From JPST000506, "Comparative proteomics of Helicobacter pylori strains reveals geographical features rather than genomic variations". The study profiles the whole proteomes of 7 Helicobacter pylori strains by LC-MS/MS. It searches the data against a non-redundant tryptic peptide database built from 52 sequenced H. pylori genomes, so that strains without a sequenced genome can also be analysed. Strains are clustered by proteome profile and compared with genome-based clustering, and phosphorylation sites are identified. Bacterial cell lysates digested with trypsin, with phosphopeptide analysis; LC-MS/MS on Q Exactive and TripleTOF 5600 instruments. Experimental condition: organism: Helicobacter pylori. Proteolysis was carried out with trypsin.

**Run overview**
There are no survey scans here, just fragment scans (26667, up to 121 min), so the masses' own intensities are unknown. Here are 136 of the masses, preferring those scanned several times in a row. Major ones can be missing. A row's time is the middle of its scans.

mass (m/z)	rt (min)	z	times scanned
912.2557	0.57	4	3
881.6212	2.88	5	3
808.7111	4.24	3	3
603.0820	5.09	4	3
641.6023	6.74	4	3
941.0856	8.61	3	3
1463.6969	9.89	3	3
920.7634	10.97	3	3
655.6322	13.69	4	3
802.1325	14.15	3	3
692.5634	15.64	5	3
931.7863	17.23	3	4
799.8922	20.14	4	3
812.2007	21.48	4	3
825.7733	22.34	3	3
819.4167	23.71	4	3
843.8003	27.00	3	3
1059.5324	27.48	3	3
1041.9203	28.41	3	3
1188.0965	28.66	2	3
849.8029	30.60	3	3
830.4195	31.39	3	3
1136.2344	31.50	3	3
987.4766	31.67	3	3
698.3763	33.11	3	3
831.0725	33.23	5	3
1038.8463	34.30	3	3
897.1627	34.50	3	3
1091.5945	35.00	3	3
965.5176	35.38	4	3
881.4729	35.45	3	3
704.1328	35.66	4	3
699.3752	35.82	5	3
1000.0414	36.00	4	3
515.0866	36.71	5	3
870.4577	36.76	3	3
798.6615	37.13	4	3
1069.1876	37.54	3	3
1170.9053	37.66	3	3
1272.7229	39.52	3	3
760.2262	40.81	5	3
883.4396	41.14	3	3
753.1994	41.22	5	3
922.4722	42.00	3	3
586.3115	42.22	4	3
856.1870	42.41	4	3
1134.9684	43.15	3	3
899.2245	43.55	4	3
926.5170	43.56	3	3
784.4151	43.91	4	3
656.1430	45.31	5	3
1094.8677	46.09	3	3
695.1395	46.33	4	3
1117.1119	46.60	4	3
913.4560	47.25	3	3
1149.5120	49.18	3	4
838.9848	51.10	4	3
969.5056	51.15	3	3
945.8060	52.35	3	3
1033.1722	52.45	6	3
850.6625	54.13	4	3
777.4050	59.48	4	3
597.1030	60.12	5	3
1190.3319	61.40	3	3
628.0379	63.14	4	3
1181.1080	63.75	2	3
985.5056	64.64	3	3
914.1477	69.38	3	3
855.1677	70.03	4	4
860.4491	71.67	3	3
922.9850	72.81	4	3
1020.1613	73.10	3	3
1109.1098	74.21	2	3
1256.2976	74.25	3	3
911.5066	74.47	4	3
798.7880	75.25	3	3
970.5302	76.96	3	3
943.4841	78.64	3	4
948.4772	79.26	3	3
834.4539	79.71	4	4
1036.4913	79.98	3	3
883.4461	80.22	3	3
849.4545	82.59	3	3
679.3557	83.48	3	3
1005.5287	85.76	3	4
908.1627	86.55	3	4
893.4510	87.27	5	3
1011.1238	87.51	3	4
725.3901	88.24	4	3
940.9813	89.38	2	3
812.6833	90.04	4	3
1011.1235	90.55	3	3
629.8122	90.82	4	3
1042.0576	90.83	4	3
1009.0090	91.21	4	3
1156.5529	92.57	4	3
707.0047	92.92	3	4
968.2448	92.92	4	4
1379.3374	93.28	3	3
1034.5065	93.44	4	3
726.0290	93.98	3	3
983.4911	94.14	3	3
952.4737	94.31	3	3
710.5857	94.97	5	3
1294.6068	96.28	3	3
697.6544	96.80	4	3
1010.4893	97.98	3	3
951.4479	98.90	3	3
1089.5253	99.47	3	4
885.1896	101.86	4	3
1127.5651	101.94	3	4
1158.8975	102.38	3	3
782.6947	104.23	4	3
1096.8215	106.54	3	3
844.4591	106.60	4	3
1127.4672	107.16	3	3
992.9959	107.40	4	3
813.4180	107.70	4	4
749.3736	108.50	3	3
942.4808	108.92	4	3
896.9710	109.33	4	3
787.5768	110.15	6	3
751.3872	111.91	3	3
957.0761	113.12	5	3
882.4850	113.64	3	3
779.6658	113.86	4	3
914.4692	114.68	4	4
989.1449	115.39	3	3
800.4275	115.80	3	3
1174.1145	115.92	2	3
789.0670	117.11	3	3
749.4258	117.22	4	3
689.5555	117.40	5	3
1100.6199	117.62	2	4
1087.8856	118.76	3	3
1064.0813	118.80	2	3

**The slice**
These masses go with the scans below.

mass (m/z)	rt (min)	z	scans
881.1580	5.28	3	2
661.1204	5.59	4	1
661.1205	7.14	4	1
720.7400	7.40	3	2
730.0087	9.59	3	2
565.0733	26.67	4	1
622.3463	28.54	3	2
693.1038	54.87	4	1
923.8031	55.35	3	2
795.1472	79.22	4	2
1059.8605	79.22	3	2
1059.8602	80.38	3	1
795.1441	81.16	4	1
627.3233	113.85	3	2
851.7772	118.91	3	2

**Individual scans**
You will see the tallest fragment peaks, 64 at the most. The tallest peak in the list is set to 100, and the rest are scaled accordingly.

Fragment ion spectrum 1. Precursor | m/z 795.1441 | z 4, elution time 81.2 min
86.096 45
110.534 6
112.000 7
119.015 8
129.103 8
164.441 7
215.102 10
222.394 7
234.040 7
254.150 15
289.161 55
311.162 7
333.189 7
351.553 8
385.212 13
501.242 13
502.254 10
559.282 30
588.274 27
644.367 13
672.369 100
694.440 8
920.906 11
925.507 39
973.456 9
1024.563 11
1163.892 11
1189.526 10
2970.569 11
Match: (itraq4)-LEDGLPVGVVDVVEGLDGC(cam)HSANISPDNR
Match confidence: 0.90
Matched peaks: 86.096 (L/I immonium); 215.102 (internal VD); 254.150 (internal PVG); 289.161 (y2); 501.242 (y4); 502.254 (b3); 559.282 (b4); 588.274 (y5); 644.367 (a5); 672.369 (b5); 920.906 (y17^2); 925.507 (b8); 973.456 (y9); 1024.563 (b9)

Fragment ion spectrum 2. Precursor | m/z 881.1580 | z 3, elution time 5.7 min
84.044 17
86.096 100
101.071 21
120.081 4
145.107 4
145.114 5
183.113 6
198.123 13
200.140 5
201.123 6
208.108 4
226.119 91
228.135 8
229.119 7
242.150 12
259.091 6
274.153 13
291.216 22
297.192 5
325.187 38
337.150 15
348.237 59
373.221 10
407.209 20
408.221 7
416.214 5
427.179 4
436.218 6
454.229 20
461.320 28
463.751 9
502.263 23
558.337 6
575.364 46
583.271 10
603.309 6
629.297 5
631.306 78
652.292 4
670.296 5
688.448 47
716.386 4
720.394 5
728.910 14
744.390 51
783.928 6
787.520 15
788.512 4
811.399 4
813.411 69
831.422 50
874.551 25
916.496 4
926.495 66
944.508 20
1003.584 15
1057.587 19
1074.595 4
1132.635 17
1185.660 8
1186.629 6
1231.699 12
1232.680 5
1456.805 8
Match: (itraq4)-EVEEISLLQPQVEESVLNLGK(itraq4)
Match confidence: 0.99
Matched peaks: 84.044 (E-H2O immonium); 86.096 (L/I immonium); 101.071 (Q immonium); 183.113 (internal IS-H2O); 198.123 (internal QP-CO); 200.140 (internal QV-CO); 201.123 (internal IS); 226.119 (internal QP); 228.135 (internal QV); 229.119 (internal VE); 242.150 (internal LQ); 259.091 (internal EE); 274.153 (b1); 291.216 (y1); 325.187 (internal PQV); 348.237 (y2); 373.221 (b2); 454.229 (internal PQVE); 461.320 (y3); 502.263 (b3); 558.337 (y4-NH3); 575.364 (y4); 583.271 (internal PQVEE); 603.309 (a4); 631.306 (b4); 688.448 (y5); 720.394 (y12-NH3^2); 728.910 (y12^2); 744.390 (b5); 783.928 (y13-H2O^2); 787.520 (y6); 813.411 (b6-H2O); 831.422 (b6); 874.551 (y7); 926.495 (b7-H2O); 944.508 (b7); 1003.584 (y8); 1057.587 (b8); 1132.635 (y9); 1185.660 (b9); 1231.699 (y10); 1456.805 (y12)

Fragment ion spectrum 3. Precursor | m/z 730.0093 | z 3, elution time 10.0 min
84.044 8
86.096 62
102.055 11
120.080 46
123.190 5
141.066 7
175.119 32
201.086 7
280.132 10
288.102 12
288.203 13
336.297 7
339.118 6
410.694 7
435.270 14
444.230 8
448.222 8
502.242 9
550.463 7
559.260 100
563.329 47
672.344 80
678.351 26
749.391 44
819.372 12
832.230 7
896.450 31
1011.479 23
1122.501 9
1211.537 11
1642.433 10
Match: (itraq4)-GQNDLM(ox)GTAEDFADQFLR
Match confidence: 0.99
Matched peaks: 84.044 (E-H2O immonium); 86.096 (L/I immonium); 102.055 (E immonium); 120.080 (F immonium); 175.119 (y1); 201.086 (internal AE); 288.203 (y2); 435.270 (y3); 444.230 (b3); 559.260 (b4); 563.329 (y4); 672.344 (b5); 678.351 (y5); 749.391 (y6); 819.372 (b6); 896.450 (y7); 1011.479 (y8); 1122.501 (y9-H2O)

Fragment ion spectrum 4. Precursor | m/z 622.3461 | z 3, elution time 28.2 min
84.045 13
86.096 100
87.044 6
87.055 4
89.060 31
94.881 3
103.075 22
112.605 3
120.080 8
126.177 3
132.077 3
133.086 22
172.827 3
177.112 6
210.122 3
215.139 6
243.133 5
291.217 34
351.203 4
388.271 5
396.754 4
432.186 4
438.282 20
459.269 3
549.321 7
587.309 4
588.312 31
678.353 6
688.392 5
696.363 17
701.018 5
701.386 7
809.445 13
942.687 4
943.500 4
Match: (itraq4)-EISNLNQLIEEFK(itraq4)
Match confidence: 0.90
Matched peaks: 84.045 (E-H2O immonium); 86.096 (L/I immonium); 87.055 (N immonium); 120.080 (F immonium); 215.139 (internal IE-CO); 243.133 (internal IE); 291.217 (y1); 438.282 (y2); 549.321 (y3-H2O); 588.312 (b4); 678.353 (y4-H2O); 696.363 (y4); 701.386 (b5); 809.445 (y5); 943.500 (b7)

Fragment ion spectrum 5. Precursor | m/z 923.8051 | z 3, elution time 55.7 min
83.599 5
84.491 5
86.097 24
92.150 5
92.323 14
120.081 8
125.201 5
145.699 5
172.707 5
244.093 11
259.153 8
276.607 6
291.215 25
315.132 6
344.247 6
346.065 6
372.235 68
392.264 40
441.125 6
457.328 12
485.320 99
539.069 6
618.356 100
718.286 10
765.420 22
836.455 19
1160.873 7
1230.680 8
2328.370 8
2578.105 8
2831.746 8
Match: (itraq4)-NLIPFDQM(ox)TIEDLNEAFPETK(itraq4)
Match confidence: 0.90
Matched peaks: 86.097 (L/I immonium); 120.081 (F immonium); 244.093 (internal DQ); 259.153 (b1); 291.215 (y1); 315.132 (internal NEA); 344.247 (a2); 372.235 (b2); 392.264 (y2); 457.328 (a3); 485.320 (b3); 618.356 (y4); 765.420 (y5); 836.455 (y6)

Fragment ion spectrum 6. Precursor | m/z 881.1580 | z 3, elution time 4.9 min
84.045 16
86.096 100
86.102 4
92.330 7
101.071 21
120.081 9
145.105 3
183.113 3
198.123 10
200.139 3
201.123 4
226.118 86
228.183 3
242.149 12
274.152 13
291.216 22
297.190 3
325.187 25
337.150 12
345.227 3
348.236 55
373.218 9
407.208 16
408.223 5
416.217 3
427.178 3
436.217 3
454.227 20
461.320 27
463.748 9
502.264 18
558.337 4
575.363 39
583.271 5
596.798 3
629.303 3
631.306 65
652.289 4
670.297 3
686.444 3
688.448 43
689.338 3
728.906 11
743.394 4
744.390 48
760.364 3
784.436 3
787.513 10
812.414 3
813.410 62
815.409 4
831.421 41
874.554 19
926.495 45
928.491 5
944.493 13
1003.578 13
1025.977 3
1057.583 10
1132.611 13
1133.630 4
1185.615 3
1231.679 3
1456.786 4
Same precursor as scan 2. Shared peaks include scan 2's y5, y6, y7, y8, y9, y10, y12 and y12^2.
Match: (itraq4)-EVEEISLLQPQVEESVLNLGK(itraq4)
Match confidence: 0.99
Matched peaks: 84.045 (E-H2O immonium); 86.096 (L/I immonium); 101.071 (Q immonium); 183.113 (internal IS-H2O); 198.123 (internal QP-CO); 201.123 (internal IS); 226.118 (internal QP); 242.149 (internal LQ); 274.152 (b1); 291.216 (y1); 325.187 (internal PQV); 345.227 (a2); 348.236 (y2); 373.218 (b2); 454.227 (internal PQVE); 461.320 (y3); 502.264 (b3); 558.337 (y4-NH3); 575.363 (y4); 583.271 (internal PQVEE); 631.306 (b4); 688.448 (y5); 728.906 (y12^2); 744.390 (b5); 784.436 (y13-NH3^2); 787.513 (y6); 813.410 (b6-H2O); 831.421 (b6); 874.554 (y7); 926.495 (b7-H2O); 944.493 (b7); 1003.578 (y8); 1057.583 (b8); 1132.611 (y9); 1231.679 (y10); 1456.786 (y12)

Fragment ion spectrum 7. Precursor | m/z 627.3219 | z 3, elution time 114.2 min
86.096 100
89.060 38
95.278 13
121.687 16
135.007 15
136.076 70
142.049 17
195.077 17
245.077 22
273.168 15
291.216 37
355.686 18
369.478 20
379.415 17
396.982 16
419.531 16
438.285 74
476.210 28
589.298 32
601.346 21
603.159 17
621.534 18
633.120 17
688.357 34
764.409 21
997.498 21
Match: (itraq4)-DTDIVDEAIYYFK(itraq4)
Match confidence: 0.90
Matched peaks: 86.096 (L/I immonium); 136.076 (Y immonium); 245.077 (internal DE); 291.216 (y1); 438.285 (y2); 476.210 (b3); 589.298 (b4); 601.346 (y3); 688.357 (b5); 764.409 (y4)

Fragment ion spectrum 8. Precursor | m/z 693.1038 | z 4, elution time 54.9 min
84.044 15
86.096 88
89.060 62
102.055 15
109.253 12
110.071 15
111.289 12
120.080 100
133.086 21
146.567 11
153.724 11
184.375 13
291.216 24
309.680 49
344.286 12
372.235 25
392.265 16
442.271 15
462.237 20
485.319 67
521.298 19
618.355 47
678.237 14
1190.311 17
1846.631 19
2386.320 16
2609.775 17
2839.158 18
Same neutral mass as scan 5, in a different charge state. Recurring here: scan 5's b2, b3, y1, y2 and y4.
Match: (itraq4)-NLIPFDQM(ox)TIEDLNEAFPETK(itraq4)
Match confidence: 0.90
Matched peaks: 84.044 (E-H2O immonium); 86.096 (L/I immonium); 102.055 (E immonium); 120.080 (F immonium); 291.216 (y1); 309.680 (y4^2); 372.235 (b2); 392.265 (y2); 485.319 (b3); 521.298 (y3); 618.355 (y4)

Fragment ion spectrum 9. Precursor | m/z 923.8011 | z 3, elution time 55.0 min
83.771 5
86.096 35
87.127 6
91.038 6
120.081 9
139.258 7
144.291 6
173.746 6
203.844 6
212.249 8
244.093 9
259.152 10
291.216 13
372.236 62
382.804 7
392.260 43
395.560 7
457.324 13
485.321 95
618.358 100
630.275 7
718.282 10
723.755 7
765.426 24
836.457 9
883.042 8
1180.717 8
Same neutral mass as scan 8, at another charge and at about the same time. The peaks in common include that scan's b2, b3, y1, y2 and y4.
Match: (itraq4)-NLIPFDQM(ox)TIEDLNEAFPETK(itraq4)
Match confidence: 0.90
Matched peaks: 86.096 (L/I immonium); 120.081 (F immonium); 244.093 (internal DQ); 259.152 (b1); 291.216 (y1); 372.236 (b2); 392.260 (y2); 457.324 (a3); 485.321 (b3); 618.358 (y4); 765.426 (y5); 836.457 (y6)

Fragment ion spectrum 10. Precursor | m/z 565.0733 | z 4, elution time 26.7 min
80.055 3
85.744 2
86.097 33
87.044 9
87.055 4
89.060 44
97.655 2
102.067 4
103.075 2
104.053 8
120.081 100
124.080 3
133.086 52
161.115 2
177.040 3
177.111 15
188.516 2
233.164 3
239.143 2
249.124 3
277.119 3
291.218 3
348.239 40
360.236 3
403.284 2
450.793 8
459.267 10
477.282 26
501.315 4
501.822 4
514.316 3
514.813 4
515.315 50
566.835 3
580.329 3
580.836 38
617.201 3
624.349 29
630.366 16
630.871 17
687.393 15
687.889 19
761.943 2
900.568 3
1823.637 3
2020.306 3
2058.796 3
Match: (itraq4)-K(itraq4)LLEQEMVNFLFEGK(itraq4)
Match confidence: 0.99
Matched peaks: 86.097 (L/I immonium); 87.055 (N immonium); 104.053 (M immonium); 120.081 (F immonium); 239.143 (y3^2); 249.124 (internal FE-CO); 277.119 (internal FE); 291.218 (y1); 348.239 (y2); 450.793 (b5^2); 459.267 (y3-H2O); 477.282 (y3); 515.315 (b6^2); 580.836 (b7^2); 624.349 (y4); 630.366 (b8^2); 630.871 (b8^2+i); 687.393 (b9^2); 687.889 (b9^2+i); 900.568 (b5)

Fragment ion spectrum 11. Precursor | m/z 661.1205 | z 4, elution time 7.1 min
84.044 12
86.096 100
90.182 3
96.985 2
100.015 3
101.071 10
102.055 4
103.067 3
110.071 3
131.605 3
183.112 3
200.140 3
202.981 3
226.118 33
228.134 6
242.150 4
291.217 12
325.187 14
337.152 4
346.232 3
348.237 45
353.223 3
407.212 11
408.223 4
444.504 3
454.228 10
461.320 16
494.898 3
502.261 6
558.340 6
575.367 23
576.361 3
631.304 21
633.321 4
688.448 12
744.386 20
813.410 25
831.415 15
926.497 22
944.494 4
The same neutral mass as scan 2, in a different charge state. Recurring here: scan 2's b5, b6, b7, y1, y2, y3, y4 and y5.
Match: (itraq4)-EVEEISLLQPQVEESVLNLGK(itraq4)
Match confidence: 0.99
Matched peaks: 84.044 (E-H2O immonium); 86.096 (L/I immonium); 101.071 (Q immonium); 102.055 (E immonium); 200.140 (internal QV-CO); 226.118 (internal QP); 228.134 (internal QV); 242.150 (internal LQ); 291.217 (y1); 325.187 (internal PQV); 348.237 (y2); 454.228 (internal PQVE); 461.320 (y3); 502.261 (b3); 558.340 (y4-NH3); 575.367 (y4); 631.304 (b4); 688.448 (y5); 744.386 (b5); 813.410 (b6-H2O); 831.415 (b6); 926.497 (b7-H2O); 944.494 (b7)

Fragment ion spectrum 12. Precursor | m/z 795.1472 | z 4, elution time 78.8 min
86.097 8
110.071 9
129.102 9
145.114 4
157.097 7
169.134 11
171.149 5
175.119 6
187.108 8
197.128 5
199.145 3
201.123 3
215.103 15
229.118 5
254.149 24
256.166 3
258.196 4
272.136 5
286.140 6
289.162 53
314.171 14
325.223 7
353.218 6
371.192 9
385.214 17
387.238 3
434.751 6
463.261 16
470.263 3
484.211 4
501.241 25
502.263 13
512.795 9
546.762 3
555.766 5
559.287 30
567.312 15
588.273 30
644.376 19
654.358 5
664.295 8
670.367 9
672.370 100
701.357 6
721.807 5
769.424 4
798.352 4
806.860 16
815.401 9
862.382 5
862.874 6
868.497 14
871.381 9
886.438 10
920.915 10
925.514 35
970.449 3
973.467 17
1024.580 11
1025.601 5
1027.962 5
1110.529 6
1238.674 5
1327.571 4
Same precursor as scan 1, but 2 min earlier. Recurring here: that scan's b5, b8, b9, y2, y4, y5, y9 and y17^2.
Match: (itraq4)-LEDGLPVGVVDVVEGLDGC(cam)HSANISPDNR
Match confidence: 0.99
Matched peaks: 86.097 (L/I immonium); 110.071 (H immonium); 129.102 (internal VG-CO); 157.097 (internal VG); 169.134 (internal PV-CO); 171.149 (internal VV-CO); 175.119 (y1); 187.108 (internal VD-CO); 197.128 (internal PV); 199.145 (internal VV); 201.123 (internal IS); 215.103 (internal VD); 229.118 (internal VE); 254.149 (internal PVG); 256.166 (internal VGV); 258.196 (b1); 272.136 (y2-NH3); 286.140 (internal DGL); 289.162 (y2); 314.171 (internal VVD); 353.218 (internal PVGV); 371.192 (internal GVVD); 387.238 (b2); 484.211 (y4-NH3); 501.241 (y4); 502.263 (b3); 546.762 (y10-H2O^2); 555.766 (y10^2); 559.287 (b4); 567.312 (internal PVGVVD); 588.273 (y5); 644.376 (a5); 654.358 (b5-H2O); 664.295 (y12^2); 672.370 (b5); 701.357 (y6); 721.807 (y13^2); 769.424 (b6); 798.352 (y15-NH3^2); 806.860 (y15^2); 815.401 (y7); 862.382 (y16-H2O^2); 862.874 (y16-NH3^2); 868.497 (b7); 871.381 (y16^2); 886.438 (y8); 920.915 (y17^2); 925.514 (b8); 970.449 (y18^2); 973.467 (y9); 1024.580 (b9); 1027.962 (y19^2); 1110.529 (y10); 1238.674 (b11); 1327.571 (y12)

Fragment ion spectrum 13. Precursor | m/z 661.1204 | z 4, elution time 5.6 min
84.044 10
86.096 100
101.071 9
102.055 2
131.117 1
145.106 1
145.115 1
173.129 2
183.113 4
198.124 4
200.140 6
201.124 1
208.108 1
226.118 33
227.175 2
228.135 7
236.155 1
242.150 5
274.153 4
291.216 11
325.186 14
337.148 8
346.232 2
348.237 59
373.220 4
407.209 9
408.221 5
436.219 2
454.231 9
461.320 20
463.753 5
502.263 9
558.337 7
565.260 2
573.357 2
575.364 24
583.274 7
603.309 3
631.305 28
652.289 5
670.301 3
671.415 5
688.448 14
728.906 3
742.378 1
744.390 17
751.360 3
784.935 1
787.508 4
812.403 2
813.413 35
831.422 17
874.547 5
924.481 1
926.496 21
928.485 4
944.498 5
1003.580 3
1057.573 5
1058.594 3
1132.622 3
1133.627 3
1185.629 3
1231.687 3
Same neutral mass as scan 2, at another charge and at about the same time. Shared peaks include that scan's y4, y5, y6, y7, y8, y9, y10 and y12^2.
Match: (itraq4)-EVEEISLLQPQVEESVLNLGK(itraq4)
Match confidence: 0.99
Matched peaks: 84.044 (E-H2O immonium); 86.096 (L/I immonium); 101.071 (Q immonium); 102.055 (E immonium); 173.129 (internal IS-CO); 183.113 (internal IS-H2O); 198.124 (internal QP-CO); 200.140 (internal QV-CO); 201.124 (internal IS); 226.118 (internal QP); 227.175 (internal LL); 228.135 (internal QV); 242.150 (internal LQ); 274.153 (b1); 291.216 (y1); 325.186 (internal PQV); 348.237 (y2); 373.220 (b2); 454.231 (internal PQVE); 461.320 (y3); 502.263 (b3); 558.337 (y4-NH3); 575.364 (y4); 583.274 (internal PQVEE); 603.309 (a4); 631.305 (b4); 670.301 (internal PQVEES); 671.415 (y5-NH3); 688.448 (y5); 728.906 (y12^2); 744.390 (b5); 787.508 (y6); 813.413 (b6-H2O); 831.422 (b6); 874.547 (y7); 926.496 (b7-H2O); 944.498 (b7); 1003.580 (y8); 1057.573 (b8); 1132.622 (y9); 1133.627 (y9+i); 1185.629 (b9); 1231.687 (y10)

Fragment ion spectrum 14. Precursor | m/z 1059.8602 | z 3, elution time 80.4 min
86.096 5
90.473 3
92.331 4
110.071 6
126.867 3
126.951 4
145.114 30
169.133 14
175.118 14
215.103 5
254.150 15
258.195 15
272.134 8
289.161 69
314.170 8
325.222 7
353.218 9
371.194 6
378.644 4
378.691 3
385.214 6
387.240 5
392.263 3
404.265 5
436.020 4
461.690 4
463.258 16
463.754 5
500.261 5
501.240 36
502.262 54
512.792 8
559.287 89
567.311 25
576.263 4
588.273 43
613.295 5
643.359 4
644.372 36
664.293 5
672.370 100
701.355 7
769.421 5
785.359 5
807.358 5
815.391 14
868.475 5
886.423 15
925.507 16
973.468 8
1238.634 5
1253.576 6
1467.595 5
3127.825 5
Same neutral mass as scan 12, in a different charge state, but 2 min later. Recurring here: that scan's y2, y4, y5, y6, y7, y8, y9 and y12^2.
Match: (itraq4)-LEDGLPVGVVDVVEGLDGC(cam)HSANISPDNR
Match confidence: 0.99
Matched peaks: 86.096 (L/I immonium); 110.071 (H immonium); 175.118 (y1); 215.103 (internal VD); 254.150 (internal PVG); 258.195 (b1); 272.134 (y2-NH3); 289.161 (y2); 314.170 (internal VVD); 353.218 (internal PVGV); 371.194 (internal GVVD); 387.240 (b2); 501.240 (y4); 502.262 (b3); 559.287 (b4); 567.311 (internal PVGVVD); 588.273 (y5); 644.372 (a5); 664.293 (y12^2); 672.370 (b5); 701.355 (y6); 769.421 (b6); 815.391 (y7); 886.423 (y8); 925.507 (b8); 973.468 (y9)

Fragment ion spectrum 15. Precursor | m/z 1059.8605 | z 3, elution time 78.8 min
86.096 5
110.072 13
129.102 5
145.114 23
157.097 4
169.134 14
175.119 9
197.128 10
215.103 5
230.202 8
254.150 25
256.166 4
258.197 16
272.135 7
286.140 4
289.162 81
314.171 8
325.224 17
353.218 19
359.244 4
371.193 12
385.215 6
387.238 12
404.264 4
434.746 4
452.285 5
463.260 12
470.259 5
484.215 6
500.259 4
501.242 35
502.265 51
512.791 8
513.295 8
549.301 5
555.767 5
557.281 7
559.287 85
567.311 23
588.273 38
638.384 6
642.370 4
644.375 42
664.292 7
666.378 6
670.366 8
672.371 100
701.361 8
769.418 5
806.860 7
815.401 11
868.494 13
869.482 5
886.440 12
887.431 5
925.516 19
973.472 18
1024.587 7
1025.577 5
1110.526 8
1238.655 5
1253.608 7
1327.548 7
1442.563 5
The same neutral mass as scan 12, in a different charge state and at about the same time. The peaks in common include scan 12's y6, y7, y8, y9, y10, y10^2, y12^2 and y15^2.
Match: (itraq4)-LEDGLPVGVVDVVEGLDGC(cam)HSANISPDNR
Match confidence: 0.99
Matched peaks: 86.096 (L/I immonium); 110.072 (H immonium); 129.102 (internal VG-CO); 157.097 (internal VG); 169.134 (internal PV-CO); 175.119 (y1); 197.128 (internal PV); 215.103 (internal VD); 230.202 (a1); 254.150 (internal PVG); 256.166 (internal VGV); 258.197 (b1); 272.135 (y2-NH3); 286.140 (internal DGL); 289.162 (y2); 314.171 (internal VVD); 353.218 (internal PVGV); 359.244 (a2); 371.193 (internal GVVD); 387.238 (b2); 452.285 (internal PVGVV); 484.215 (y4-NH3); 501.242 (y4); 502.265 (b3); 555.767 (y10^2); 559.287 (b4); 567.311 (internal PVGVVD); 588.273 (y5); 644.375 (a5); 664.292 (y12^2); 672.371 (b5); 701.361 (y6); 769.418 (b6); 806.860 (y15^2); 815.401 (y7); 868.494 (b7); 886.440 (y8); 925.516 (b8); 973.472 (y9); 1024.587 (b9); 1110.526 (y10); 1238.655 (b11); 1253.608 (y24^2)

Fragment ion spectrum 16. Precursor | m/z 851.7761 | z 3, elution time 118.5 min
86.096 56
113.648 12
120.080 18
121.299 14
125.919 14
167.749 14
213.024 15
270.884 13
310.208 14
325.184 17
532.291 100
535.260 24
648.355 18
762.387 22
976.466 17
Match: (itraq4)-FDGALNVDLTEFQTNLVPYPR
Match confidence: 0.60
Alternatives: something else (prob. 0.40)
Matched peaks: 86.096 (L/I immonium); 120.080 (F immonium); 532.291 (y4); 535.260 (b4); 648.355 (b5); 762.387 (b6)

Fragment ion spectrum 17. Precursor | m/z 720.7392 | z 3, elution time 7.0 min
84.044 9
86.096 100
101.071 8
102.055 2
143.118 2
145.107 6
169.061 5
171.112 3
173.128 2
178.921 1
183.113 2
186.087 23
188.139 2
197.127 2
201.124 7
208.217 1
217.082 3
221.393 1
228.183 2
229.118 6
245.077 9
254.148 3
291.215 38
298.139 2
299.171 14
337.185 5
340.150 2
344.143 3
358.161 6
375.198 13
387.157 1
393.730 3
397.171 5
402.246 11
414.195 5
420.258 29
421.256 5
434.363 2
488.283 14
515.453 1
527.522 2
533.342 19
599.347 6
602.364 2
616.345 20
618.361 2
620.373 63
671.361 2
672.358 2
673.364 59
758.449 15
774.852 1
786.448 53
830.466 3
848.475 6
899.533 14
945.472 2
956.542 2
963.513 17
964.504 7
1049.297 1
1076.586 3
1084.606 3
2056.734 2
Match: (itraq4)-TELQGLIGQLDEVSLEK(itraq4)
Match confidence: 0.99
Matched peaks: 84.044 (E-H2O immonium); 86.096 (L/I immonium); 101.071 (Q immonium); 102.055 (E immonium); 143.118 (internal GL-CO); 171.112 (internal GL); 173.128 (internal SL-CO); 183.113 (internal SL-H2O); 186.087 (internal QG); 201.124 (internal SL); 217.082 (internal DE-CO); 229.118 (internal LD); 245.077 (internal DE); 291.215 (y1); 299.171 (internal LQG); 340.150 (internal LDE-H2O); 344.143 (internal DEV); 358.161 (internal LDE); 375.198 (b2); 402.246 (y2-H2O); 420.258 (y2); 488.283 (b3); 533.342 (y3); 602.364 (y4-H2O); 616.345 (b4); 620.373 (y4); 673.364 (b5); 758.449 (a6); 786.448 (b6); 830.466 (y6-H2O); 899.533 (b7); 963.513 (y7); 1076.586 (y8); 1084.606 (b9)

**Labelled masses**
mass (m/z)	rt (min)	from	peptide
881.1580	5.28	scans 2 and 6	(itraq4)-EVEEISLLQPQVEESVLNLGK(itraq4)
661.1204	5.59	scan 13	(itraq4)-EVEEISLLQPQVEESVLNLGK(itraq4)
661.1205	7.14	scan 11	(itraq4)-EVEEISLLQPQVEESVLNLGK(itraq4)
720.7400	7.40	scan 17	(itraq4)-TELQGLIGQLDEVSLEK(itraq4)
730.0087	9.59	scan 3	(itraq4)-GQNDLM(ox)GTAEDFADQFLR
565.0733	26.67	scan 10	(itraq4)-K(itraq4)LLEQEMVNFLFEGK(itraq4)
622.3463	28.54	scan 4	(itraq4)-EISNLNQLIEEFK(itraq4)
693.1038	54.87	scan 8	(itraq4)-NLIPFDQM(ox)TIEDLNEAFPETK(itraq4)
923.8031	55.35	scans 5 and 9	(itraq4)-NLIPFDQM(ox)TIEDLNEAFPETK(itraq4)
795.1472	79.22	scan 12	(itraq4)-LEDGLPVGVVDVVEGLDGC(cam)HSANISPDNR
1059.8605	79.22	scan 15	(itraq4)-LEDGLPVGVVDVVEGLDGC(cam)HSANISPDNR
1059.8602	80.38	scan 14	(itraq4)-LEDGLPVGVVDVVEGLDGC(cam)HSANISPDNR
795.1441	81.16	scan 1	(itraq4)-LEDGLPVGVVDVVEGLDGC(cam)HSANISPDNR
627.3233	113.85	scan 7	(itraq4)-DTDIVDEAIYYFK(itraq4)
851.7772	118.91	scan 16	(itraq4)-FDGALNVDLTEFQTNLVPYPR (uncertain)